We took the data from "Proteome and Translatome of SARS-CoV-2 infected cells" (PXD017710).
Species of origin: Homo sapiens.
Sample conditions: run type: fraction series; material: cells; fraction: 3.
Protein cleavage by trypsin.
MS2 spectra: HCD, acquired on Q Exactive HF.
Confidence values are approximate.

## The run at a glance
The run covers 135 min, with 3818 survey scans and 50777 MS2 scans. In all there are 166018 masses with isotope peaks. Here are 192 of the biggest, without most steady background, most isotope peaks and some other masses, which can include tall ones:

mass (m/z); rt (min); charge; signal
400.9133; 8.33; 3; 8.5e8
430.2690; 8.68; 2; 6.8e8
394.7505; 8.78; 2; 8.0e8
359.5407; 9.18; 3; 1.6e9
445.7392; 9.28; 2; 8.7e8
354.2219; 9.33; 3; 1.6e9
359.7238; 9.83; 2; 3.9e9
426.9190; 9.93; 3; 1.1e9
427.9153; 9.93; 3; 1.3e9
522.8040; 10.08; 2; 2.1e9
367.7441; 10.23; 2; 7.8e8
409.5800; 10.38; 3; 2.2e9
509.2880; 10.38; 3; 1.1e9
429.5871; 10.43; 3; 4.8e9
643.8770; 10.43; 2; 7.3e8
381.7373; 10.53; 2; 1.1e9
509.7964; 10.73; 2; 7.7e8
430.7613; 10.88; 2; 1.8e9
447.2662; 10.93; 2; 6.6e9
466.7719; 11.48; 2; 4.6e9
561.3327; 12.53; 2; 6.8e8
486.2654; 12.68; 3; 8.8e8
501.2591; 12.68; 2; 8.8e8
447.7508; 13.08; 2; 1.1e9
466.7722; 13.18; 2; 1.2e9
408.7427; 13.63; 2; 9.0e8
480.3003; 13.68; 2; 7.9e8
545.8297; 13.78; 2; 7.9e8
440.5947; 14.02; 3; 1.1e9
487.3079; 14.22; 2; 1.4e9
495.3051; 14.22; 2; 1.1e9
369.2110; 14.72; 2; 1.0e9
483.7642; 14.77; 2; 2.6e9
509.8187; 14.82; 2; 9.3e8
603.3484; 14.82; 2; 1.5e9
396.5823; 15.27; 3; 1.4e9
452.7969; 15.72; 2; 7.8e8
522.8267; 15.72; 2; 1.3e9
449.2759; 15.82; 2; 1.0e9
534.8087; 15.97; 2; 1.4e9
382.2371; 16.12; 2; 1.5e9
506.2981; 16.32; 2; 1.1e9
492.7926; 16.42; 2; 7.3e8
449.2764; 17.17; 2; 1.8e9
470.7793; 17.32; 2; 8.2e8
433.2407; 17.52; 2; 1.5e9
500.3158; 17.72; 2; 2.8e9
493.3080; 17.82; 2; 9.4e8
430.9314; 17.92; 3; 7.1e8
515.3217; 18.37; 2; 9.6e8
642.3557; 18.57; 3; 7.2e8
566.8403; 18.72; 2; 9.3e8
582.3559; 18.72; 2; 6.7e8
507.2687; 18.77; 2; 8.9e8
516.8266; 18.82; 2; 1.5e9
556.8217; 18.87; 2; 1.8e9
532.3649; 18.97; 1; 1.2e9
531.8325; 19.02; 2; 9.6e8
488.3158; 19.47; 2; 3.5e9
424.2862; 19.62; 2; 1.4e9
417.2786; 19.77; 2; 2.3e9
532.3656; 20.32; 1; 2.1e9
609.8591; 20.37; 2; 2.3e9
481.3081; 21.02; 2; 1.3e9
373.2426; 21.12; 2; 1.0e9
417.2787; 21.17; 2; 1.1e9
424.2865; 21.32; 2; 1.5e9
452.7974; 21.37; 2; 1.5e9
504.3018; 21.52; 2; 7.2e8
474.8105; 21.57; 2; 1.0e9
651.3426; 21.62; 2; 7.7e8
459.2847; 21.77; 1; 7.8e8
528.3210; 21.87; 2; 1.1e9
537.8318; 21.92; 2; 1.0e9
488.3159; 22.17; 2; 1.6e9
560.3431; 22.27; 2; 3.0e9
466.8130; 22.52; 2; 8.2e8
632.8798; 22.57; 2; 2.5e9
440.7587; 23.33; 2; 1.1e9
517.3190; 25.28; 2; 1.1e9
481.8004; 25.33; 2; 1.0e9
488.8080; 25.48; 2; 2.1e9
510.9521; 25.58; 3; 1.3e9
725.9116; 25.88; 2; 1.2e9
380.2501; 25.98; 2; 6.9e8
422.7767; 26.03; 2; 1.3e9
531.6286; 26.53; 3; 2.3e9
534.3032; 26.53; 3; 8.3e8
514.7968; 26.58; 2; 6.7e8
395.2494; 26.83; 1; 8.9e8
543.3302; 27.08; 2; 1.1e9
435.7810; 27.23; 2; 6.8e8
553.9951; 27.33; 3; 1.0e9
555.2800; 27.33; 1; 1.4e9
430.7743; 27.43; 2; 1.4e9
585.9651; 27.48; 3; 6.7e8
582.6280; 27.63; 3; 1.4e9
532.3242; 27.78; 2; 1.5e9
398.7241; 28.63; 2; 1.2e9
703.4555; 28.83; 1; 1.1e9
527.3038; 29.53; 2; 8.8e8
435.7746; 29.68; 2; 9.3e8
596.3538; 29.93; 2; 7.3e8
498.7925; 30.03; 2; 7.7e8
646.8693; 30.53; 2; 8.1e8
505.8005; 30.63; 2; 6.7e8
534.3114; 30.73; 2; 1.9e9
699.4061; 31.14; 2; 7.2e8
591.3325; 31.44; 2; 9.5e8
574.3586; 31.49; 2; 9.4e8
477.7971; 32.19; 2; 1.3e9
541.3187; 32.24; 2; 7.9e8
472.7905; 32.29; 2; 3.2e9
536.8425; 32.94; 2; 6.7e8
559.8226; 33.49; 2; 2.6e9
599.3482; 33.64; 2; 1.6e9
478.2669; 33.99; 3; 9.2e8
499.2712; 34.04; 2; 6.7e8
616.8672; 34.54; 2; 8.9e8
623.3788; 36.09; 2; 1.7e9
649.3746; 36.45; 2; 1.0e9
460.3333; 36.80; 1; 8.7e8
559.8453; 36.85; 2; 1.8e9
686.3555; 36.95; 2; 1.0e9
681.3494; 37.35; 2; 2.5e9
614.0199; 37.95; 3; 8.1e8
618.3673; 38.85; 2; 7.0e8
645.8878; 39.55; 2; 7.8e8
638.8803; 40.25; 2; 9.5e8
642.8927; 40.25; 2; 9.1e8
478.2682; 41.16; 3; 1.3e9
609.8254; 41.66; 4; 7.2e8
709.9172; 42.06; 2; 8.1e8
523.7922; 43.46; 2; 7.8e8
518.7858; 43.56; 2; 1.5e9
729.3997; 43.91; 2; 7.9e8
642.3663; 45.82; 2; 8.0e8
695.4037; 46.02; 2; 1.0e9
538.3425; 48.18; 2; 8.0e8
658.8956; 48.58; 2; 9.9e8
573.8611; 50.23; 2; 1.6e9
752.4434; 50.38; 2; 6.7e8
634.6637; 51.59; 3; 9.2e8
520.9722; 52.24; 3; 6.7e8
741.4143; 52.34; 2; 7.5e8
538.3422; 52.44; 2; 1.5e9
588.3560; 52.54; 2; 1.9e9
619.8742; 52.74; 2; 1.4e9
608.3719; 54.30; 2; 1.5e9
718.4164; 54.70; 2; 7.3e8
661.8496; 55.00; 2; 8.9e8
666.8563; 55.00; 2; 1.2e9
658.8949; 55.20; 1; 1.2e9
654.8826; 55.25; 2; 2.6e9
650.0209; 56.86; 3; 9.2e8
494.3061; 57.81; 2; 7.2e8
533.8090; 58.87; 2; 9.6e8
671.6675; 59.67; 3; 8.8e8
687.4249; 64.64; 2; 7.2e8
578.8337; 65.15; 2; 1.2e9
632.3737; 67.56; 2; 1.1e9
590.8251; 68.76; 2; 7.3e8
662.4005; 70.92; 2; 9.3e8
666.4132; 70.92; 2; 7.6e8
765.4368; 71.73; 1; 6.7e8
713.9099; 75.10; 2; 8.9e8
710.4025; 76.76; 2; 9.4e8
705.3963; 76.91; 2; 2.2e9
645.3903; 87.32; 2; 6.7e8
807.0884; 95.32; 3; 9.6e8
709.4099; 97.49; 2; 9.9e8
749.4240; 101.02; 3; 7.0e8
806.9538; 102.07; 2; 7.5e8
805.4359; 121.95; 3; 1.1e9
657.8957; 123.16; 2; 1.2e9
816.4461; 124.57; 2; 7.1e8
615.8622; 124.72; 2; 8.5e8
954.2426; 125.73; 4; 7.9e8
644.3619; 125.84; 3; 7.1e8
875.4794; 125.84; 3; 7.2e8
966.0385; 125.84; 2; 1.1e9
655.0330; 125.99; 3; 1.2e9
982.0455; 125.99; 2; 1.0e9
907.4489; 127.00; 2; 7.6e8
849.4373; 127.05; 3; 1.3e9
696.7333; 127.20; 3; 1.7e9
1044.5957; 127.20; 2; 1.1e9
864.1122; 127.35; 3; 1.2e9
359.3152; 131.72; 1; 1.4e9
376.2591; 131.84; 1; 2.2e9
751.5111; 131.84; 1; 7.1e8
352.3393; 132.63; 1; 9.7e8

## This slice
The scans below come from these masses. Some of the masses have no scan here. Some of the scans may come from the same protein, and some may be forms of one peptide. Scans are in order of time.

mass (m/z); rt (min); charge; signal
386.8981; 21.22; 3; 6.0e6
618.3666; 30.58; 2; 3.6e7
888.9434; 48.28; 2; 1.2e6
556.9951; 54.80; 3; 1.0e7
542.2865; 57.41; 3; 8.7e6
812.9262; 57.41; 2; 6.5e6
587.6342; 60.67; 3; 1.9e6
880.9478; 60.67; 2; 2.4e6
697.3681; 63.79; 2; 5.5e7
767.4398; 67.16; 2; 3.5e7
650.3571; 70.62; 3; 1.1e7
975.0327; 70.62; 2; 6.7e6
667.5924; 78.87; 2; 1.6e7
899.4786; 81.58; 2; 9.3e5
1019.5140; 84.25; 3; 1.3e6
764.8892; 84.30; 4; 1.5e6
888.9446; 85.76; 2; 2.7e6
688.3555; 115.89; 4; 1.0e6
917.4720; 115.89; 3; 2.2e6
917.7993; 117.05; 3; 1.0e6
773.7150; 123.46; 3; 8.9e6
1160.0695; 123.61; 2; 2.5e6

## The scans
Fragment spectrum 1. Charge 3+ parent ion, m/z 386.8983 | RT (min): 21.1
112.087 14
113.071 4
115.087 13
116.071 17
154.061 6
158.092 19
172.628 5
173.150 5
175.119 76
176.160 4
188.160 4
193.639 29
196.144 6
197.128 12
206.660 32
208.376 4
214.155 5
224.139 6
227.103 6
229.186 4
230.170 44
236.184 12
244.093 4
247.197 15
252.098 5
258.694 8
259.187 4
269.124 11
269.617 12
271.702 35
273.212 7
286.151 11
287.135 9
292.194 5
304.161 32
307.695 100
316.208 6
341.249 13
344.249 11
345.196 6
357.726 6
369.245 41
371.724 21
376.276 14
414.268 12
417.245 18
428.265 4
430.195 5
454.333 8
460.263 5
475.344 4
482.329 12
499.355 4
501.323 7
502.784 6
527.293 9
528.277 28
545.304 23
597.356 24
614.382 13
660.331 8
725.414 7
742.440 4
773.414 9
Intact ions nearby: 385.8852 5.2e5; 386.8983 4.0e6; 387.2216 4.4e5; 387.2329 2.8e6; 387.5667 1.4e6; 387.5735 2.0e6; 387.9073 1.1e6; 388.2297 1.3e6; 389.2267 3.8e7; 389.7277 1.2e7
Ranked matches:
- [TMT6plex]-RLDQLER (prob. 0.99)
Source protein: Coiled-coil domain-containing protein 124 (CCDC124, Q96CT7)
Identified fragments:
112.087 14 immonium R-NH3
113.071 4 none
115.087 13 none
116.071 17 none
154.061 6 none
158.092 19 y1-NH3
172.628 5 none
173.150 5 none
175.119 76 y1
176.160 4 none
188.160 4 none
193.639 29 b1++
196.144 6 none
197.128 12 none
206.660 32 none
208.376 4 none
214.155 5 none
224.139 6 none
227.103 6 none
229.186 4 none
230.170 44 tag ion
236.184 12 none
244.093 4 DQ internal
247.197 15 none
252.098 5 none
258.694 8 none
259.187 4 none
269.124 11 none
269.617 12 none
271.702 35 none
273.212 7 none
286.151 11 y2-H2O
287.135 9 y2-NH3
292.194 5 none
304.161 32 y2
307.695 100 b3++
316.208 6 none
341.249 13 none
344.249 11 none
345.196 6 none
357.726 6 none
369.245 41 none
371.724 21 b4++
376.276 14 none
414.268 12 none
417.245 18 y3
428.265 4 b5++
430.195 5 none
454.333 8 none
460.263 5 none
475.344 4 none
482.329 12 b2-NH3
499.355 4 b2
501.323 7 none
502.784 6 none
527.293 9 y4-H2O
528.277 28 y4-NH3
545.304 23 y4
597.356 24 b3-NH3
614.382 13 b3
660.331 8 y5
725.414 7 b4-NH3
742.440 4 b4
773.414 9 y6

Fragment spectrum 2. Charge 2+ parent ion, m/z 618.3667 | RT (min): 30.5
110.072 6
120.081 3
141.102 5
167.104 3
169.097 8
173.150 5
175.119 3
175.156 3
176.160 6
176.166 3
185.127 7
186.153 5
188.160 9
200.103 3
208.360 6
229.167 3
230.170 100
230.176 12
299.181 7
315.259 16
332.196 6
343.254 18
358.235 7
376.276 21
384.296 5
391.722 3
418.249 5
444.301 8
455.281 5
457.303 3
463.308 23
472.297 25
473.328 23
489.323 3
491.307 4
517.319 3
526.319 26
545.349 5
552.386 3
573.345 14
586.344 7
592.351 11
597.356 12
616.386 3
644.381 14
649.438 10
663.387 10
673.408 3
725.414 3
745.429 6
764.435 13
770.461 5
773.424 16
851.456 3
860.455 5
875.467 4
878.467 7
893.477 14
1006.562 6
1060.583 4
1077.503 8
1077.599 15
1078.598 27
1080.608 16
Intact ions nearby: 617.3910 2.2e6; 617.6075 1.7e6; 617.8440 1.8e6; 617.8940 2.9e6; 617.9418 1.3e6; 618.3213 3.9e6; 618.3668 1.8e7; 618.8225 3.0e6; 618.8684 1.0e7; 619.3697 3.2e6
Ranked matches:
- [TMT6plex]-LETAESK[TMT6plex] (prob. 0.99)
Source protein: Serine/arginine repetitive matrix protein 2 (SRRM2, Q9UQ35)
Identified fragments:
110.072 6 none
120.081 3 none
141.102 5 none
167.104 3 none
169.097 8 none
173.150 5 none
175.119 3 none
175.156 3 none
176.160 6 none
176.166 3 none
185.127 7 none
186.153 5 none
188.160 9 none
200.103 3 none
208.360 6 none
229.167 3 none
230.170 100 tag ion
230.176 12 none
299.181 7 none
315.259 16 a1
332.196 6 y4++
343.254 18 b1
358.235 7 none
376.276 21 y1
384.296 5 none
391.722 3 none
418.249 5 none
444.301 8 a2
455.281 5 none
457.303 3 none
463.308 23 y2
472.297 25 b2
473.328 23 none
489.323 3 none
491.307 4 none
517.319 3 none
526.319 26 none
545.349 5 a3
552.386 3 none
573.345 14 b3
586.344 7 none
592.351 11 y3
597.356 12 none
616.386 3 a4
644.381 14 b4
649.438 10 none
663.387 10 y4
673.408 3 none
725.414 3 none
745.429 6 a5
764.435 13 y5
770.461 5 none
773.424 16 b5
851.456 3 none
860.455 5 b6
875.467 4 y6-H2O
878.467 7 none
893.477 14 y6
1006.562 6 none
1060.583 4 none
1077.503 8 none
1077.599 15 none
1078.598 27 none
1080.608 16 none

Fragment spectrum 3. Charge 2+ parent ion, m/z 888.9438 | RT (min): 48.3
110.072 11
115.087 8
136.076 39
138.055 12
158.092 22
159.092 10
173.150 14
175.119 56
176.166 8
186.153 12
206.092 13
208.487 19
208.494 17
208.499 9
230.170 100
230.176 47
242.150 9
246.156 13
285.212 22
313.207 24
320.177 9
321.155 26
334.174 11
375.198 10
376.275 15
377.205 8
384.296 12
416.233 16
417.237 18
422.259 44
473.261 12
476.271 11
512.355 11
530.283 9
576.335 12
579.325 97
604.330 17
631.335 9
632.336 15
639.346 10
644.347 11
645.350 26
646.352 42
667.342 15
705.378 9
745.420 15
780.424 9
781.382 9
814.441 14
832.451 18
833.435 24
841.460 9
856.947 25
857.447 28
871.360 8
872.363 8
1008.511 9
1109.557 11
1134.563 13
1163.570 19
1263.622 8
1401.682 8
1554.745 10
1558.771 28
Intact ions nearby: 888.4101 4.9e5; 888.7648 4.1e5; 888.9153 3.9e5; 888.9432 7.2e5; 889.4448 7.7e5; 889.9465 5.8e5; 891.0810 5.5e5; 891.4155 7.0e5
Ranked matches:
- [TMT6plex]-M[Oxidation]YQTQVSDAGLYR (prob. 0.99)
Source protein: Prostaglandin F2 receptor negative regulator (PTGFRN, Q9P2B2)
Identified fragments:
110.072 11 none
115.087 8 none
136.076 39 immonium Y
138.055 12 none
158.092 22 y1-NH3
159.092 10 none
173.150 14 none
175.119 56 y1
176.166 8 none
186.153 12 none
206.092 13 none
208.487 19 none
208.494 17 none
208.499 9 none
230.170 100 tag ion
230.176 47 none
242.150 9 AGL internal
246.156 13 none
285.212 22 none
313.207 24 none
320.177 9 none
321.155 26 y2-NH3
334.174 11 GLY internal
375.198 10 none
376.275 15 none
377.205 8 b1
384.296 12 none
416.233 16 none
417.237 18 none
422.259 44 none
473.261 12 none
476.271 11 b2-CH4SO
512.355 11 none
530.283 9 none
576.335 12 none
579.325 97 y5
604.330 17 b3-CH4SO
631.335 9 none
632.336 15 none
639.346 10 none
644.347 11 none
645.350 26 none
646.352 42 none
667.342 15 none
705.378 9 b4-CH4SO
745.420 15 none
780.424 9 none
781.382 9 y7
814.441 14 none
832.451 18 none
833.435 24 b5-CH4SO
841.460 9 none
856.947 25 precursor-CH4SO++
857.447 28 precursor-CH4SO++ isotope
871.360 8 none
872.363 8 none
1008.511 9 y9
1109.557 11 y10
1134.563 13 b8-CH4SO
1163.570 19 none
1263.622 8 none
1401.682 8 none
1554.745 10 none
1558.771 28 none

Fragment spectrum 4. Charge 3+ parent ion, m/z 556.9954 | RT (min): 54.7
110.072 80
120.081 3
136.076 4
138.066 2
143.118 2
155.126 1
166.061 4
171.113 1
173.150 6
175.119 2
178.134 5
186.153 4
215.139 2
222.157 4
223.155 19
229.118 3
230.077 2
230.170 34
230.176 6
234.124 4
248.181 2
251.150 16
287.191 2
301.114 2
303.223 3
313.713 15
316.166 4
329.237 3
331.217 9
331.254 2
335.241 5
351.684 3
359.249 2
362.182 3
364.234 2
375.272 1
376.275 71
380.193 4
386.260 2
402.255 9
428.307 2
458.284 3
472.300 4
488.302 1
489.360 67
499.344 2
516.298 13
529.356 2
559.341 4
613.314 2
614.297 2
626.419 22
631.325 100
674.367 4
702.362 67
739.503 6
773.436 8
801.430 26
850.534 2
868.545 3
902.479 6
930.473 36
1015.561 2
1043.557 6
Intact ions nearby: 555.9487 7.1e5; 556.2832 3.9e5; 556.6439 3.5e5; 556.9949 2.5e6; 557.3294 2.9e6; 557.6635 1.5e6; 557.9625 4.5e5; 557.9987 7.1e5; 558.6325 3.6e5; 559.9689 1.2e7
Ranked matches:
- [TMT6plex]-TANDAVELHIK[TMT6plex] (prob. 0.99)
Source protein: Prostaglandin F2 receptor negative regulator (PTGFRN, Q9P2B2)
Identified fragments:
110.072 80 immonium H
120.081 3 none
136.076 4 none
138.066 2 none
143.118 2 AV-CO internal
155.126 1 none
166.061 4 none
171.113 1 AV internal
173.150 6 none
175.119 2 none
178.134 5 none
186.153 4 none
215.139 2 none
222.157 4 none
223.155 19 LH-CO internal
229.118 3 VE internal
230.077 2 ND internal
230.170 34 tag ion
230.176 6 none
234.124 4 none
248.181 2 none
251.150 16 LH internal
287.191 2 none
301.114 2 AND internal
303.223 3 a1
313.713 15 y3++
316.166 4 none
329.237 3 none
331.217 9 b1
331.254 2 none
335.241 5 none
351.684 3 none
359.249 2 y1-NH3
362.182 3 ELH-H2O internal
364.234 2 LHI internal
375.272 1 none
376.275 71 y1
380.193 4 ELH internal
386.260 2 none
402.255 9 b2
428.307 2 none
458.284 3 none
472.300 4 none
488.302 1 a3
489.360 67 y2
499.344 2 none
516.298 13 b3
529.356 2 none
559.341 4 none
613.314 2 b4-H2O
614.297 2 b4-NH3
626.419 22 y3
631.325 100 b4
674.367 4 a5
702.362 67 b5
739.503 6 y4
773.436 8 a6
801.430 26 b6
850.534 2 y5-H2O
868.545 3 y5
902.479 6 a7
930.473 36 b7
1015.561 2 a8
1043.557 6 b8

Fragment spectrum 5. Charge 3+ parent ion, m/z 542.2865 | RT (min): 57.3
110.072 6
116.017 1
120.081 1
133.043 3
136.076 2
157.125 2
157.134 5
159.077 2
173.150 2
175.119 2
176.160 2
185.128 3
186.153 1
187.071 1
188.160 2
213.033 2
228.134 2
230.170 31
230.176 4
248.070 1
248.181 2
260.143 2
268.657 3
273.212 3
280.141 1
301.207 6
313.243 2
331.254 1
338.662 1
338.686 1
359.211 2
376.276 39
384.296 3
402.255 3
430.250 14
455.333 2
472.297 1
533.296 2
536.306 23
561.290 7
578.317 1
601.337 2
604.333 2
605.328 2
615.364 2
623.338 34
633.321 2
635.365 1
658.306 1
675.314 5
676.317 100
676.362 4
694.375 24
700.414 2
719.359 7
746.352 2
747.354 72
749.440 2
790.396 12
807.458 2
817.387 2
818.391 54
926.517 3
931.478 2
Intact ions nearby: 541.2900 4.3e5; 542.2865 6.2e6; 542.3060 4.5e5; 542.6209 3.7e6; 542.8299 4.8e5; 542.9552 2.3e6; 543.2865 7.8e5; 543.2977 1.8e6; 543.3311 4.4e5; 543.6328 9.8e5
Ranked matches:
- [TMT6plex]-AEMDAAIASC[Carbamidomethyl]K[TMT6plex] (prob. 0.99)
Source protein: Methylmalonate-semialdehyde/malonate-semialdehyde dehydrogenase [acylating], mitochondrial (ALDH6A1, Q02252)
Identified fragments:
110.072 6 none
116.017 1 none
120.081 1 none
133.043 3 immonium C(cam)
136.076 2 none
157.125 2 none
157.134 5 AI-CO internal
159.077 2 AS internal
173.150 2 none
175.119 2 none
176.160 2 none
185.128 3 AI internal
186.153 1 none
187.071 1 DA internal
188.160 2 none
213.033 2 none
228.134 2 none
230.170 31 tag ion
230.176 4 none
248.070 1 SC[Carbamidomethyl] internal
248.181 2 none
260.143 2 y2-NH3++
268.657 3 y2++
273.212 3 a1
280.141 1 none
301.207 6 b1
313.243 2 none
331.254 1 none
338.662 1 none
338.686 1 y4-H2O++
359.211 2 none
376.276 39 y1
384.296 3 none
402.255 3 a2
430.250 14 b2
455.333 2 none
472.297 1 none
533.296 2 a3
536.306 23 y2
561.290 7 b3
578.317 1 none
601.337 2 none
604.333 2 none
605.328 2 y3-H2O
615.364 2 none
623.338 34 y3
633.321 2 none
635.365 1 none
658.306 1 b4-H2O
675.314 5 none
676.317 100 b4
676.362 4 y4-H2O
694.375 24 y4
700.414 2 none
719.359 7 a5
746.352 2 none
747.354 72 b5
749.440 2 none
790.396 12 a6
807.458 2 y5
817.387 2 none
818.391 54 b6
926.517 3 none
931.478 2 b7

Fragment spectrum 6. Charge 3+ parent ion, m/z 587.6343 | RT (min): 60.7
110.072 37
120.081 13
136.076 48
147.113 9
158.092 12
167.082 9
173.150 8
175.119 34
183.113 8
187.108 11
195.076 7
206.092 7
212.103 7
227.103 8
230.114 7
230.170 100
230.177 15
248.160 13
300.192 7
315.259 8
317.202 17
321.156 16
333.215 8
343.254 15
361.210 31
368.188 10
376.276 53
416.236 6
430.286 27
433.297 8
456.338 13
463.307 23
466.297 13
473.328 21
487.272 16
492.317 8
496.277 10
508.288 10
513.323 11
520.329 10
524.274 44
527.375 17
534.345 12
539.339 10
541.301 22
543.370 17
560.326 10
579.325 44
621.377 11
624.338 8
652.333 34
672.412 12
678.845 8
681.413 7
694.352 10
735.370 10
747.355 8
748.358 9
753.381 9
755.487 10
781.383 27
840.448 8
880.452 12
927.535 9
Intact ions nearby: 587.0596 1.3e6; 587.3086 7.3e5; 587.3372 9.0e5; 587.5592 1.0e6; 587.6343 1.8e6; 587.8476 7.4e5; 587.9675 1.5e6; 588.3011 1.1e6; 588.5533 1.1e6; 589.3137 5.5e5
Relative to scan 3, this peptide measures about 15.99 Da lighter. The peaks in common include scan 3's y1, y5 and y7. Shifted by that mass: that scan's b1 to 361.210.
Ranked matches:
- [TMT6plex]-MYQTQVSDAGLYR (prob. 0.99)
Source protein: Prostaglandin F2 receptor negative regulator (PTGFRN, Q9P2B2)
Identified fragments:
110.072 37 none
120.081 13 none
136.076 48 immonium Y
147.113 9 none
158.092 12 y1-NH3
167.082 9 none
173.150 8 none
175.119 34 y1
183.113 8 none
187.108 11 none
195.076 7 none
206.092 7 none
212.103 7 none
227.103 8 none
230.114 7 none
230.170 100 tag ion
230.177 15 none
248.160 13 none
300.192 7 none
315.259 8 none
317.202 17 none
321.156 16 y2-NH3
333.215 8 a1
343.254 15 none
361.210 31 b1
368.188 10 none
376.276 53 none
416.236 6 none
430.286 27 none
433.297 8 none
456.338 13 none
463.307 23 none
466.297 13 none
473.328 21 none
487.272 16 none
492.317 8 none
496.277 10 a2
508.288 10 y4
513.323 11 none
520.329 10 none
524.274 44 b2
527.375 17 none
534.345 12 none
539.339 10 none
541.301 22 none
543.370 17 none
560.326 10 none
579.325 44 y5
621.377 11 none
624.338 8 a3
652.333 34 b3
672.412 12 none
678.845 8 none
681.413 7 none
694.352 10 y6
735.370 10 b4-H2O
747.355 8 none
748.358 9 none
753.381 9 b4
755.487 10 none
781.383 27 y7
840.448 8 none
880.452 12 y8
927.535 9 none

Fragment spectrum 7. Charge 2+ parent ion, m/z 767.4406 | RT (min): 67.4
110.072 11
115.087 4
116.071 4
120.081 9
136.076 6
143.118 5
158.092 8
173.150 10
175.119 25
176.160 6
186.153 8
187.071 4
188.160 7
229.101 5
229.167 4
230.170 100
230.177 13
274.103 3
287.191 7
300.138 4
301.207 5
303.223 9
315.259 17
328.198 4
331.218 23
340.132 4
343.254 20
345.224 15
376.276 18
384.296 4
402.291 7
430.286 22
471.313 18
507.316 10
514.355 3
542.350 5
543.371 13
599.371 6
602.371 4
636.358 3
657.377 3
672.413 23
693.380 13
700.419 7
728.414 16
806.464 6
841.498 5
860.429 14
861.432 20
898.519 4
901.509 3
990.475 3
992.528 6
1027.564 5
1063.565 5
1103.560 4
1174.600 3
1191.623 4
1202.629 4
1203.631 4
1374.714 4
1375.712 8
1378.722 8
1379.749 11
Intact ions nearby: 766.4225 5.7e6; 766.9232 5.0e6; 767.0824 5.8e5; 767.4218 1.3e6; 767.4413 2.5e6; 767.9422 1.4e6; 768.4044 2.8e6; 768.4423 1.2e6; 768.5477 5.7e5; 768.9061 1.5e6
Ranked matches:
- [TMT6plex]-IQAGEIGEMK[TMT6plex] (prob. 0.99)
Source protein: Y-box-binding protein 3 (YBX3, P16989)
Identified fragments:
110.072 11 none
115.087 4 none
116.071 4 none
120.081 9 none
136.076 6 none
143.118 5 none
158.092 8 none
173.150 10 none
175.119 25 none
176.160 6 none
186.153 8 none
187.071 4 none
188.160 7 none
229.101 5 none
229.167 4 none
230.170 100 tag ion
230.177 13 none
274.103 3 none
287.191 7 none
300.138 4 none
301.207 5 none
303.223 9 none
315.259 17 a1
328.198 4 none
331.218 23 none
340.132 4 none
343.254 20 b1
345.224 15 none
376.276 18 y1
384.296 4 none
402.291 7 none
430.286 22 none
471.313 18 b2
507.316 10 y2
514.355 3 a3
542.350 5 b3
543.371 13 none
599.371 6 b4
602.371 4 none
636.358 3 y3
657.377 3 none
672.413 23 none
693.380 13 y4
700.419 7 a5
728.414 16 b5
806.464 6 y5
841.498 5 b6
860.429 14 none
861.432 20 none
898.519 4 b7
901.509 3 none
990.475 3 none
992.528 6 y7
1027.564 5 b8
1063.565 5 y8
1103.560 4 none
1174.600 3 y9-NH3
1191.623 4 y9
1202.629 4 none
1203.631 4 none
1374.714 4 none
1375.712 8 none
1378.722 8 none
1379.749 11 none
Likely co-fragmented peptide: [TMT6plex]-TVIEPMASEGLR, charge 2, m/z 766.42; its peaks: 175.119 is y1 | 345.224 is y3 | 430.286 is b2 | 543.371 is b3 | 672.413 is b4 | 860.429 is y8

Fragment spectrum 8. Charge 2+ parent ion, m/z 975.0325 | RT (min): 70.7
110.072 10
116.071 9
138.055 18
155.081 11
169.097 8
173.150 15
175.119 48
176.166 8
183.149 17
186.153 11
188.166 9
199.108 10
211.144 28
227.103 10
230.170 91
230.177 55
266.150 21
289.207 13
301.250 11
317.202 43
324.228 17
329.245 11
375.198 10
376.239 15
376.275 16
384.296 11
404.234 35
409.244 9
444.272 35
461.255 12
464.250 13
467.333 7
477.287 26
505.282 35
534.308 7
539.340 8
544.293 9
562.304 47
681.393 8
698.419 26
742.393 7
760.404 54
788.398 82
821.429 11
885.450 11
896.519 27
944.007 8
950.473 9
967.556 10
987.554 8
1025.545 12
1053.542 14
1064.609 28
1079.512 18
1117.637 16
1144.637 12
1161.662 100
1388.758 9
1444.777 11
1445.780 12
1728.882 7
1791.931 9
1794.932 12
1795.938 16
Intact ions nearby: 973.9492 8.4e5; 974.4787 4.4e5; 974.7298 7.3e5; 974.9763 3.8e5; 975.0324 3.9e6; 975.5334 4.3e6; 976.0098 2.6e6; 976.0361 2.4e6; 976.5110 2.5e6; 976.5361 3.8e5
Ranked matches:
- [TMT6plex]-SSTGPEPPAPTPLLAER (prob. 0.99)
Source protein: Serine/arginine repetitive matrix protein 2 (SRRM2, Q9UQ35)
Identified fragments:
110.072 10 none
116.071 9 none
138.055 18 none
155.081 11 GP internal
169.097 8 PA internal
173.150 15 none
175.119 48 y1
176.166 8 none
183.149 17 PL-CO internal
186.153 11 none
188.166 9 none
199.108 10 PT internal
211.144 28 PL internal
227.103 10 PE internal
230.170 91 tag ion
230.177 55 none
266.150 21 PPA internal
289.207 13 a1
301.250 11 none
317.202 43 b1
324.228 17 PLL internal
329.245 11 none
375.198 10 y3
376.239 15 a2
376.275 16 none
384.296 11 none
404.234 35 b2
409.244 9 PTPL internal
444.272 35 none
461.255 12 none
464.250 13 PPAPT internal
467.333 7 none
477.287 26 a3
505.282 35 b3
534.308 7 a4
539.340 8 none
544.293 9 b4-H2O
562.304 47 b4
681.393 8 y6-NH3
698.419 26 y6
742.393 7 none
760.404 54 a6
788.398 82 b6
821.429 11 none
885.450 11 b7
896.519 27 y8
944.007 8 none
950.473 9 none
967.556 10 y9
987.554 8 none
1025.545 12 a9
1053.542 14 b9
1064.609 28 y10
1079.512 18 none
1117.637 16 none
1144.637 12 y11-NH3
1161.662 100 y11
1388.758 9 none
1444.777 11 y14
1445.780 12 y14 isotope
1728.882 7 none
1791.931 9 none
1794.932 12 none
1795.938 16 none

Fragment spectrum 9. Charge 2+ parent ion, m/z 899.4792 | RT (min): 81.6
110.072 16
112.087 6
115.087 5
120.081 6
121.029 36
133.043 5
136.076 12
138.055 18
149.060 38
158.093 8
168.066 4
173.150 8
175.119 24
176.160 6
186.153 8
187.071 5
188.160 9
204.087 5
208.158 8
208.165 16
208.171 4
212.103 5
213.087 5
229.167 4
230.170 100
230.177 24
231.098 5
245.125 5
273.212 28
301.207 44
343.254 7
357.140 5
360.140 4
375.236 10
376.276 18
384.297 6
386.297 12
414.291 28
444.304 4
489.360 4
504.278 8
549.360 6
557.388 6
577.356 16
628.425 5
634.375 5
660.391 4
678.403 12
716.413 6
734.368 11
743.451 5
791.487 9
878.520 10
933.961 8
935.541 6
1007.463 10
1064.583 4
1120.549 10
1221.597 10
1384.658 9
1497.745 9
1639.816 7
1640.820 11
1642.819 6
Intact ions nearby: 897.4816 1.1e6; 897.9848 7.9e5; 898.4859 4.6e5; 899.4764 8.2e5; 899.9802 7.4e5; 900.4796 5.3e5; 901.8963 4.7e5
Ranked matches:
- [TMT6plex]-ALYTLSGETEELSR (prob. 0.99)
Source protein: Calmodulin-regulated spectrin-associated protein 3 (CAMSAP3, Q9P1Y5)
Identified fragments:
110.072 16 none
112.087 6 immonium R-NH3
115.087 5 none
120.081 6 none
121.029 36 none
133.043 5 none
136.076 12 immonium Y
138.055 18 none
149.060 38 none
158.093 8 y1-NH3
168.066 4 none
173.150 8 none
175.119 24 y1
176.160 6 none
186.153 8 none
187.071 5 GE internal
188.160 9 none
204.087 5 none
208.158 8 none
208.165 16 none
208.171 4 none
212.103 5 none
213.087 5 ET-H2O internal
229.167 4 none
230.170 100 tag ion
230.177 24 none
231.098 5 ET internal
245.125 5 y2-NH3
273.212 28 a1
301.207 44 b1
343.254 7 none
357.140 5 none
360.140 4 ETE internal
375.236 10 y3
376.276 18 none
384.297 6 none
386.297 12 a2
414.291 28 b2
444.304 4 none
489.360 4 none
504.278 8 y4
549.360 6 a3
557.388 6 none
577.356 16 b3
628.425 5 none
634.375 5 none
660.391 4 b4-H2O
678.403 12 b4
716.413 6 none
734.368 11 y6
743.451 5 none
791.487 9 b5
878.520 10 b6
933.961 8 none
935.541 6 b7
1007.463 10 y9
1064.583 4 b8
1120.549 10 y10
1221.597 10 y11
1384.658 9 y12
1497.745 9 y13
1639.816 7 none
1640.820 11 none
1642.819 6 none

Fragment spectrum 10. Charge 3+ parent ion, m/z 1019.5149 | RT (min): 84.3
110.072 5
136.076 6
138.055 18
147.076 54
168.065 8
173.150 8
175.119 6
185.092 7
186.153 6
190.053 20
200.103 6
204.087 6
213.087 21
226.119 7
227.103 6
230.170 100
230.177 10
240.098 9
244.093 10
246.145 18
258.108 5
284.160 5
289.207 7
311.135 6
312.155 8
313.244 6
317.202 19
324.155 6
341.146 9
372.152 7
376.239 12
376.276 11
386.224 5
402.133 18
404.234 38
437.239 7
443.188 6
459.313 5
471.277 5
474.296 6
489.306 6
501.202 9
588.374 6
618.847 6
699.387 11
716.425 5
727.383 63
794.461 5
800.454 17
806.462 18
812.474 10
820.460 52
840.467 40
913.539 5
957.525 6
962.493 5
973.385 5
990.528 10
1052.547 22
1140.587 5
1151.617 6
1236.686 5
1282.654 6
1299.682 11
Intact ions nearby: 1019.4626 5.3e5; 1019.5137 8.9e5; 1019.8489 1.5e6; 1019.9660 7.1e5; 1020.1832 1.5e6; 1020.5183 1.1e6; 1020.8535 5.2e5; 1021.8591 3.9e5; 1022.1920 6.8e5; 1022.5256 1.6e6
Ranked matches:
- [TMT6plex]-SSPPELPDVMK[TMT6plex]PQDSGSSANEQAVQ (prob. 0.90)
Source protein: Elongin-B (ELOB, Q15370)
Identified fragments:
110.072 5 none
136.076 6 none
138.055 18 none
147.076 54 y1
168.065 8 none
173.150 8 none
175.119 6 none
185.092 7 SP internal
186.153 6 none
190.053 20 none
200.103 6 QA internal
204.087 6 none
213.087 21 PD internal
226.119 7 PQ internal
227.103 6 PE internal
230.170 100 tag ion
230.177 10 none
240.098 9 EQ-H2O internal
244.093 10 QD internal
246.145 18 y2
258.108 5 EQ internal
284.160 5 none
289.207 7 a1
311.135 6 none
312.155 8 PDV internal
313.244 6 none
317.202 19 b1
324.155 6 PPE internal
341.146 9 PQD internal
372.152 7 NEQ internal
376.239 12 a2
376.276 11 none
386.224 5 b2-H2O
402.133 18 none
404.234 38 b2
437.239 7 PPEL internal
443.188 6 ANEQ internal
459.313 5 none
471.277 5 none
474.296 6 none
489.306 6 MK[TMT6plex] internal
501.202 9 none
588.374 6 VMK[TMT6plex] internal
618.847 6 none
699.387 11 a5
716.425 5 none
727.383 63 b5
794.461 5 none
800.454 17 PDVMK[TMT6plex] internal
806.462 18 none
812.474 10 a6
820.460 52 b11++
840.467 40 b6
913.539 5 none
957.525 6 none
962.493 5 none
973.385 5 none
990.528 10 b14++
1052.547 22 b8
1140.587 5 b18-H2O++
1151.617 6 b9
1236.686 5 none
1282.654 6 b10
1299.682 11 none

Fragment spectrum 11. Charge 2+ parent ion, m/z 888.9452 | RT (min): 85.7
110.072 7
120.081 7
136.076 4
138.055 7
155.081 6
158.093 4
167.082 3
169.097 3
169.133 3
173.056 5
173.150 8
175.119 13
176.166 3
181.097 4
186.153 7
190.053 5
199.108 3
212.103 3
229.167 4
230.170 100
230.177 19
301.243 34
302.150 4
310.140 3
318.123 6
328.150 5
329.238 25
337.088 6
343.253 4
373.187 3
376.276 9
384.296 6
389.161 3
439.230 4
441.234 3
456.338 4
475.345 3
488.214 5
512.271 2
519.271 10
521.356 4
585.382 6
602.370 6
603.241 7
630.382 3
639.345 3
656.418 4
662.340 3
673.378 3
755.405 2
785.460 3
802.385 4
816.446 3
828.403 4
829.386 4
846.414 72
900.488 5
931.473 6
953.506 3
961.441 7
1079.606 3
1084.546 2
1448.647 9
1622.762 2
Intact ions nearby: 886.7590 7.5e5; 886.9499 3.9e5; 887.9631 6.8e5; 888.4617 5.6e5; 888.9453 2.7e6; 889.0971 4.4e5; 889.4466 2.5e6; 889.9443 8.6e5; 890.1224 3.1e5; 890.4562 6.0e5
Ranked matches:
- [TMT6plex]-VPGFADDPTELAC[Carbamidomethyl]R (prob. 0.90)
Source protein: Prostaglandin F2 receptor negative regulator (PTGFRN, Q9P2B2)
Identified fragments:
110.072 7 none
120.081 7 immonium F
136.076 4 none
138.055 7 none
155.081 6 none
158.093 4 y1-NH3
167.082 3 none
169.097 3 none
169.133 3 none
173.056 5 none
173.150 8 none
175.119 13 y1
176.166 3 none
181.097 4 none
186.153 7 none
190.053 5 none
199.108 3 none
212.103 3 none
229.167 4 none
230.170 100 tag ion
230.177 19 none
301.243 34 a1
302.150 4 PGF internal
310.140 3 PTE-H2O internal
318.123 6 y2-NH3
328.150 5 PTE internal
329.238 25 b1
337.088 6 none
343.253 4 none
373.187 3 PGFA internal
376.276 9 none
384.296 6 none
389.161 3 y3-NH3
439.230 4 none
441.234 3 PTEL internal
456.338 4 none
475.345 3 none
488.214 5 PGFAD internal
512.271 2 PTELA internal
519.271 10 y4
521.356 4 none
585.382 6 none
602.370 6 none
603.241 7 PGFADD internal
630.382 3 b4
639.345 3 none
656.418 4 none
662.340 3 none
673.378 3 none
755.405 2 none
785.460 3 none
802.385 4 none
816.446 3 b6
828.403 4 y7-H2O
829.386 4 y7-NH3
846.414 72 y7
900.488 5 none
931.473 6 b7
953.506 3 none
961.441 7 y8
1079.606 3 none
1084.546 2 none
1448.647 9 y13
1622.762 2 none

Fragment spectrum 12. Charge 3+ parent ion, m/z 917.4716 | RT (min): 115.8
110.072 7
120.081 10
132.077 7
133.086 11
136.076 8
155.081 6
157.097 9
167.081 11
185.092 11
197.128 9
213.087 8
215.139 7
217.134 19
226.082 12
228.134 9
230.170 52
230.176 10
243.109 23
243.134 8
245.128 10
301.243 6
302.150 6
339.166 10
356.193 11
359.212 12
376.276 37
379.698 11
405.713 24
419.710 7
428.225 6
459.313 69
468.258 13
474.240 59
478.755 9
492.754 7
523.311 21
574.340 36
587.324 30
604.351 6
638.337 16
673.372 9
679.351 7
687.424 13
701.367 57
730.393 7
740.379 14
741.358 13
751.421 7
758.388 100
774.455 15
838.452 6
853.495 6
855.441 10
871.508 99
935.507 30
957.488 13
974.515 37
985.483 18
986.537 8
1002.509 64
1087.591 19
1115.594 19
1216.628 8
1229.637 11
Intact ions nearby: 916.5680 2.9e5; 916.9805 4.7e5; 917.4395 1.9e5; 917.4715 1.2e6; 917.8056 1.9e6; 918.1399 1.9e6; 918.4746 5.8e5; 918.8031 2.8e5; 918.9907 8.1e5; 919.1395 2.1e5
Ranked matches:
- [TMT6plex]-EDLNGPFLNQLETDPSLDM[Oxidation]K[TMT6plex] (prob. 0.99)
Source protein: Serine/arginine repetitive matrix protein 2 (SRRM2, Q9UQ35)
Identified fragments:
110.072 7 none
120.081 10 immonium F
132.077 7 none
133.086 11 none
136.076 8 none
155.081 6 GP internal
157.097 9 PS-CO internal
167.081 11 PS-H2O internal
185.092 11 PS internal
197.128 9 none
213.087 8 DP internal
215.139 7 LE-CO internal
217.134 19 PF-CO internal
226.082 12 none
228.134 9 LN internal
230.170 52 tag ion
230.176 10 none
243.109 23 NQ internal
243.134 8 LE internal
245.128 10 PF internal
301.243 6 none
302.150 6 GPF internal
339.166 10 none
356.193 11 LNQ internal
359.212 12 b1
376.276 37 y1
379.698 11 none
405.713 24 none
419.710 7 none
428.225 6 none
459.313 69 y2-CH4SO
468.258 13 y6++
474.240 59 b2
478.755 9 none
492.754 7 none
523.311 21 y2
574.340 36 y3-CH4SO
587.324 30 b3
604.351 6 none
638.337 16 y3
673.372 9 a4
679.351 7 none
687.424 13 y4-CH4SO
701.367 57 b4
730.393 7 a5
740.379 14 b5-H2O
741.358 13 b5-NH3
751.421 7 y4
758.388 100 b5
774.455 15 y5-CH4SO
838.452 6 y5
853.495 6 none
855.441 10 b6
871.508 99 y6-CH4SO
935.507 30 y6
957.488 13 none
974.515 37 a7
985.483 18 b7-NH3
986.537 8 y7-CH4SO
1002.509 64 b7
1087.591 19 a8
1115.594 19 b8
1216.628 8 y9-CH4SO
1229.637 11 b9

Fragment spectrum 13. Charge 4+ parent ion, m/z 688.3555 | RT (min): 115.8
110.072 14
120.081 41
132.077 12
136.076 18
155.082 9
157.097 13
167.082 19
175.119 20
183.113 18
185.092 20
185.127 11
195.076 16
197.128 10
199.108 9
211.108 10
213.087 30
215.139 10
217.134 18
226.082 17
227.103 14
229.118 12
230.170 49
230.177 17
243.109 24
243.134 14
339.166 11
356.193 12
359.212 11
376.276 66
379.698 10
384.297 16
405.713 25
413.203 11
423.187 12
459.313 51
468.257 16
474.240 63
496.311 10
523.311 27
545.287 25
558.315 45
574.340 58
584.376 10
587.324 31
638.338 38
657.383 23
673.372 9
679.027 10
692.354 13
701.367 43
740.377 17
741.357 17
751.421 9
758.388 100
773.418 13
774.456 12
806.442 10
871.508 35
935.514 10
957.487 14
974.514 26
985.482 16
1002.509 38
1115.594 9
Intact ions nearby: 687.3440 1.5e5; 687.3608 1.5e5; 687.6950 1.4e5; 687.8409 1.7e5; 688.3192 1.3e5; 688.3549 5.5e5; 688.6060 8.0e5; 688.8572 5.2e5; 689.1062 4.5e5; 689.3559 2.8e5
Same neutral mass as scan 12, at another charge and at about the same time. Recurring here: scan 12's b7, b8, y1, y2, y3, y4, y6 and y6++.
Ranked matches:
- [TMT6plex]-EDLNGPFLNQLETDPSLDM[Oxidation]K[TMT6plex] (prob. 0.99)
Source protein: Serine/arginine repetitive matrix protein 2 (SRRM2, Q9UQ35)
Identified fragments:
110.072 14 none
120.081 41 immonium F
132.077 12 none
136.076 18 none
155.082 9 none
157.097 13 none
167.082 19 none
175.119 20 none
183.113 18 none
185.092 20 none
185.127 11 none
195.076 16 none
197.128 10 none
199.108 9 none
211.108 10 none
213.087 30 none
215.139 10 none
217.134 18 none
226.082 17 none
227.103 14 none
229.118 12 none
230.170 49 tag ion
230.177 17 none
243.109 24 none
243.134 14 none
339.166 11 none
356.193 12 LNQ internal
359.212 11 b1
376.276 66 y1
379.698 10 none
384.297 16 none
405.713 25 none
413.203 11 DPSL internal
423.187 12 none
459.313 51 y2-CH4SO
468.257 16 y6++
474.240 63 b2
496.311 10 none
523.311 27 y2
545.287 25 none
558.315 45 none
574.340 58 y3-CH4SO
584.376 10 none
587.324 31 b3
638.338 38 y3
657.383 23 none
673.372 9 a4
679.027 10 none
692.354 13 none
701.367 43 b4
740.377 17 b5-H2O
741.357 17 b5-NH3
751.421 9 y4
758.388 100 b5
773.418 13 none
774.456 12 y5-CH4SO
806.442 10 none
871.508 35 y6-CH4SO
935.514 10 y6
957.487 14 none
974.514 26 a7
985.482 16 b7-NH3
1002.509 38 b7
1115.594 9 b8

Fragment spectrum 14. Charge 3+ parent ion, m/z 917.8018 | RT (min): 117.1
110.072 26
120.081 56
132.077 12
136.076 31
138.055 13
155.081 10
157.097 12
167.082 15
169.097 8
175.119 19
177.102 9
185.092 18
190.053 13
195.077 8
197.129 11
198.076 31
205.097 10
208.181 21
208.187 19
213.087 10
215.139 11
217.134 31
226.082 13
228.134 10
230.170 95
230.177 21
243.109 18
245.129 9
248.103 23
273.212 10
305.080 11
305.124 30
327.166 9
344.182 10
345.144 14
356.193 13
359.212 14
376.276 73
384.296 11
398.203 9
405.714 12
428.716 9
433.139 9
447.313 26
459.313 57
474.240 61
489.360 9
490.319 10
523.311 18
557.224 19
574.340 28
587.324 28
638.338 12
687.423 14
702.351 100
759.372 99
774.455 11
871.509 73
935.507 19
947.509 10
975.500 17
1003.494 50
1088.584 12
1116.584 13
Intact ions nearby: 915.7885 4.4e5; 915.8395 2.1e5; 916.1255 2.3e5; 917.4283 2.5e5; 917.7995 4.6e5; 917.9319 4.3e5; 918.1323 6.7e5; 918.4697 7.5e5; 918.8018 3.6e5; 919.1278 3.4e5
Compared with scan 12, the neutral mass is about 0.99 Da heavier. The peaks in common include that scan's b1, b2, b3, y1, y2, y3 and y6. Moved by the same mass: that scan's b4 to 702.351, b5 to 759.372, b7 to 1003.494, b8 to 1116.584.
Ranked matches:
- [TMT6plex]-EDLN[Deamidated]GPFLNQLETDPSLDM[Oxidation]K[TMT6plex] (prob. 0.99)
Source protein: Serine/arginine repetitive matrix protein 2 (SRRM2, Q9UQ35)
Identified fragments:
110.072 26 none
120.081 56 immonium F
132.077 12 none
136.076 31 none
138.055 13 none
155.081 10 none
157.097 12 none
167.082 15 none
169.097 8 none
175.119 19 none
177.102 9 none
185.092 18 none
190.053 13 none
195.077 8 none
197.129 11 none
198.076 31 none
205.097 10 none
208.181 21 none
208.187 19 none
213.087 10 none
215.139 11 none
217.134 31 none
226.082 13 none
228.134 10 none
230.170 95 tag ion
230.177 21 none
243.109 18 none
245.129 9 none
248.103 23 none
273.212 10 none
305.080 11 none
305.124 30 none
327.166 9 none
344.182 10 LET internal
345.144 14 none
356.193 13 LNQ internal
359.212 14 b1
376.276 73 y1
384.296 11 none
398.203 9 none
405.714 12 none
428.716 9 none
433.139 9 none
447.313 26 none
459.313 57 y2-CH4SO
474.240 61 b2
489.360 9 none
490.319 10 none
523.311 18 y2
557.224 19 none
574.340 28 y3-CH4SO
587.324 28 b3
638.338 12 y3
687.423 14 y4-CH4SO
702.351 100 b4
759.372 99 b5
774.455 11 y5-CH4SO
871.509 73 y6-CH4SO
935.507 19 y6
947.509 10 none
975.500 17 a7
1003.494 50 b7
1088.584 12 a8
1116.584 13 b8

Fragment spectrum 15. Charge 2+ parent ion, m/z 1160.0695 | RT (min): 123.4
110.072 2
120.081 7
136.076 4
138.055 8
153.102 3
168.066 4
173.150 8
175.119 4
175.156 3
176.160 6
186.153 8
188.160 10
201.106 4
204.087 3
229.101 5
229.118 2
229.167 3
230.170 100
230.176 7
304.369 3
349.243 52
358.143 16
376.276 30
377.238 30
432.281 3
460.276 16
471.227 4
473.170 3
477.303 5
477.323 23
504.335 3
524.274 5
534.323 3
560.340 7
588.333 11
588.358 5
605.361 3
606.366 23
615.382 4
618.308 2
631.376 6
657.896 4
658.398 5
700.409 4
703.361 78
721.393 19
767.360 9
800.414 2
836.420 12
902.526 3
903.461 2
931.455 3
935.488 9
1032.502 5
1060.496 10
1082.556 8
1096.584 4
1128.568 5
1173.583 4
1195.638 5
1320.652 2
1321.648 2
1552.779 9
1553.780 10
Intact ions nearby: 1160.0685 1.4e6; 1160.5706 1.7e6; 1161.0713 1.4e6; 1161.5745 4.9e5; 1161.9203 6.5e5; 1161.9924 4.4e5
Ranked matches:
- [TMT6plex]-FM[Oxidation]QDPMEIFVDDETK[TMT6plex] (prob. 0.99)
Source protein: Spliceosome RNA helicase DDX39B (DDX39B, Q13838)
Identified fragments:
110.072 2 none
120.081 7 immonium F
136.076 4 none
138.055 8 none
153.102 3 none
168.066 4 none
173.150 8 none
175.119 4 none
175.156 3 none
176.160 6 none
186.153 8 none
188.160 10 none
201.106 4 none
204.087 3 none
229.101 5 none
229.118 2 none
229.167 3 none
230.170 100 tag ion
230.176 7 none
304.369 3 none
349.243 52 a1
358.143 16 PME internal
376.276 30 y1
377.238 30 b1
432.281 3 none
460.276 16 b2-CH4SO
471.227 4 PMEI internal
473.170 3 DPME internal
477.303 5 none
477.323 23 y2
504.335 3 none
524.274 5 b2
534.323 3 none
560.340 7 none
588.333 11 b3-CH4SO
588.358 5 y3-H2O
605.361 3 none
606.366 23 y3
615.382 4 none
618.308 2 none
631.376 6 none
657.896 4 none
658.398 5 none
700.409 4 none
703.361 78 b4-CH4SO
721.393 19 y4
767.360 9 b4
800.414 2 b5-CH4SO
836.420 12 y5
902.526 3 none
903.461 2 none
931.455 3 b6-CH4SO
935.488 9 y6
1032.502 5 none
1060.496 10 b7-CH4SO
1082.556 8 y7
1096.584 4 none
1128.568 5 none
1173.583 4 b8-CH4SO
1195.638 5 y8
1320.652 2 b9-CH4SO
1321.648 2 b9-CH4SO isotope
1552.779 9 y11
1553.780 10 y11 isotope

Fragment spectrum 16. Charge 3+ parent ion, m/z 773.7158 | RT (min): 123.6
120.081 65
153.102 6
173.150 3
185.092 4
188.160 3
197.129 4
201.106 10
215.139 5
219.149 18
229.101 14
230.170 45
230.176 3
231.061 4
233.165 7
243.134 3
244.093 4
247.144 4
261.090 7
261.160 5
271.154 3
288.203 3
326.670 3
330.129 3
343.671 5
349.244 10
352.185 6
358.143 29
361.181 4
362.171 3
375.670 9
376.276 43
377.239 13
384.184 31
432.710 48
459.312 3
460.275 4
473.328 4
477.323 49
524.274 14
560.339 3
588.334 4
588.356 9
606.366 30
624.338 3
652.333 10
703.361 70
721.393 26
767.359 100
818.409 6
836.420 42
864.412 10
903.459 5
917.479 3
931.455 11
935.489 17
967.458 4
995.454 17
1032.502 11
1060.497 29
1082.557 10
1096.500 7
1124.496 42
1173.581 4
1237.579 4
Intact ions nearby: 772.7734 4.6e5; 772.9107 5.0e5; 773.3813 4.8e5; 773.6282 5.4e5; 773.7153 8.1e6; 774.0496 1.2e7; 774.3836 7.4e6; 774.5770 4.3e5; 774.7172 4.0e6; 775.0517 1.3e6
The same neutral mass as scan 15, at another charge and at about the same time. Recurring here: scan 15's b4, y1, y2, y3, y4, y5, y6 and y7.
Ranked matches:
- [TMT6plex]-FM[Oxidation]QDPMEIFVDDETK[TMT6plex] (prob. 0.99)
Source protein: Spliceosome RNA helicase DDX39B (DDX39B, Q13838)
Identified fragments:
120.081 65 immonium F
153.102 6 none
173.150 3 none
185.092 4 none
188.160 3 none
197.129 4 none
201.106 10 PM-CO internal
215.139 5 EI-CO internal
219.149 18 FV-CO internal
229.101 14 PM internal
230.170 45 tag ion
230.176 3 none
231.061 4 DD internal
233.165 7 IF-CO internal
243.134 3 EI internal
244.093 4 QD internal
247.144 4 FV internal
261.090 7 ME internal
261.160 5 IF internal
271.154 3 none
288.203 3 none
326.670 3 none
330.129 3 VDD internal
343.671 5 none
349.244 10 a1
352.185 6 none
358.143 29 PME internal
361.181 4 none
362.171 3 FVD internal
375.670 9 none
376.276 43 y1
377.239 13 b1
384.184 31 none
432.710 48 none
459.312 3 y2-H2O
460.275 4 b2-CH4SO
473.328 4 none
477.323 49 y2
524.274 14 b2
560.339 3 none
588.334 4 b3-CH4SO
588.356 9 y3-H2O
606.366 30 y3
624.338 3 a3
652.333 10 b3
703.361 70 b4-CH4SO
721.393 26 y4
767.359 100 b4
818.409 6 y5-H2O
836.420 42 y5
864.412 10 b5
903.459 5 none
917.479 3 y6-H2O
931.455 11 b6-CH4SO
935.489 17 y6
967.458 4 a6
995.454 17 b6
1032.502 11 none
1060.497 29 b7-CH4SO
1082.557 10 y7
1096.500 7 a7
1124.496 42 b7
1173.581 4 b8-CH4SO
1237.579 4 b8

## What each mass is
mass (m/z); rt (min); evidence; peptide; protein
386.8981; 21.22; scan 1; [TMT6plex]-RLDQLER; CCDC124
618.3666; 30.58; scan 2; [TMT6plex]-LETAESK[TMT6plex]; SRRM2
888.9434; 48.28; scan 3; [TMT6plex]-M[Oxidation]YQTQVSDAGLYR; PTGFRN
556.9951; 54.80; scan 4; [TMT6plex]-TANDAVELHIK[TMT6plex]; PTGFRN
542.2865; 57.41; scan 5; [TMT6plex]-AEMDAAIASC[Carbamidomethyl]K[TMT6plex]; ALDH6A1
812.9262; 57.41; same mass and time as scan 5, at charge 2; [TMT6plex]-AEMDAAIASC[Carbamidomethyl]K[TMT6plex]; ALDH6A1
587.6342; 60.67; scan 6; [TMT6plex]-MYQTQVSDAGLYR; PTGFRN
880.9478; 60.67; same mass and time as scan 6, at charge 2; [TMT6plex]-MYQTQVSDAGLYR; PTGFRN
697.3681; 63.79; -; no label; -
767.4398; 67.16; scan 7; [TMT6plex]-IQAGEIGEMK[TMT6plex]; YBX3
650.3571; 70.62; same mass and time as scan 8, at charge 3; [TMT6plex]-SSTGPEPPAPTPLLAER; SRRM2
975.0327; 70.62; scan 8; [TMT6plex]-SSTGPEPPAPTPLLAER; SRRM2
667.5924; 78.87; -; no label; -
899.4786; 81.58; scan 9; [TMT6plex]-ALYTLSGETEELSR; CAMSAP3
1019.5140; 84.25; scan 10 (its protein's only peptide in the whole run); [TMT6plex]-SSPPELPDVMK[TMT6plex]PQDSGSSANEQAVQ; ELOB (rests on one peptide)
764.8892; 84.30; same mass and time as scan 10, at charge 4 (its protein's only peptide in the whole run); [TMT6plex]-SSPPELPDVMK[TMT6plex]PQDSGSSANEQAVQ; ELOB (rests on one peptide)
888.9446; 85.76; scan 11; [TMT6plex]-VPGFADDPTELAC[Carbamidomethyl]R; PTGFRN
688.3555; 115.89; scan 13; [TMT6plex]-EDLNGPFLNQLETDPSLDM[Oxidation]K[TMT6plex]; SRRM2
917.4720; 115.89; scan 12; [TMT6plex]-EDLNGPFLNQLETDPSLDM[Oxidation]K[TMT6plex]; SRRM2
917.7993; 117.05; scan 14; [TMT6plex]-EDLN[Deamidated]GPFLNQLETDPSLDM[Oxidation]K[TMT6plex]; SRRM2
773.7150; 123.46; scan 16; [TMT6plex]-FM[Oxidation]QDPMEIFVDDETK[TMT6plex]; DDX39B
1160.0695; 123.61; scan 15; [TMT6plex]-FM[Oxidation]QDPMEIFVDDETK[TMT6plex]; DDX39B

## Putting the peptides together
- Scans 2, 8, 12, 13 and 14: 3 peptides of Serine/arginine repetitive matrix protein 2 (SRRM2, Q9UQ35). These scans cover residues 357-373, 1159-1165 and 1353-1372 of its 2752 residues.
- Scans 3, 4, 6 and 11: 3 peptides of Prostaglandin F2 receptor negative regulator (PTGFRN, Q9P2B2). These scans cover residues 97-107, 417-430 and 642-654 of its 879 residues.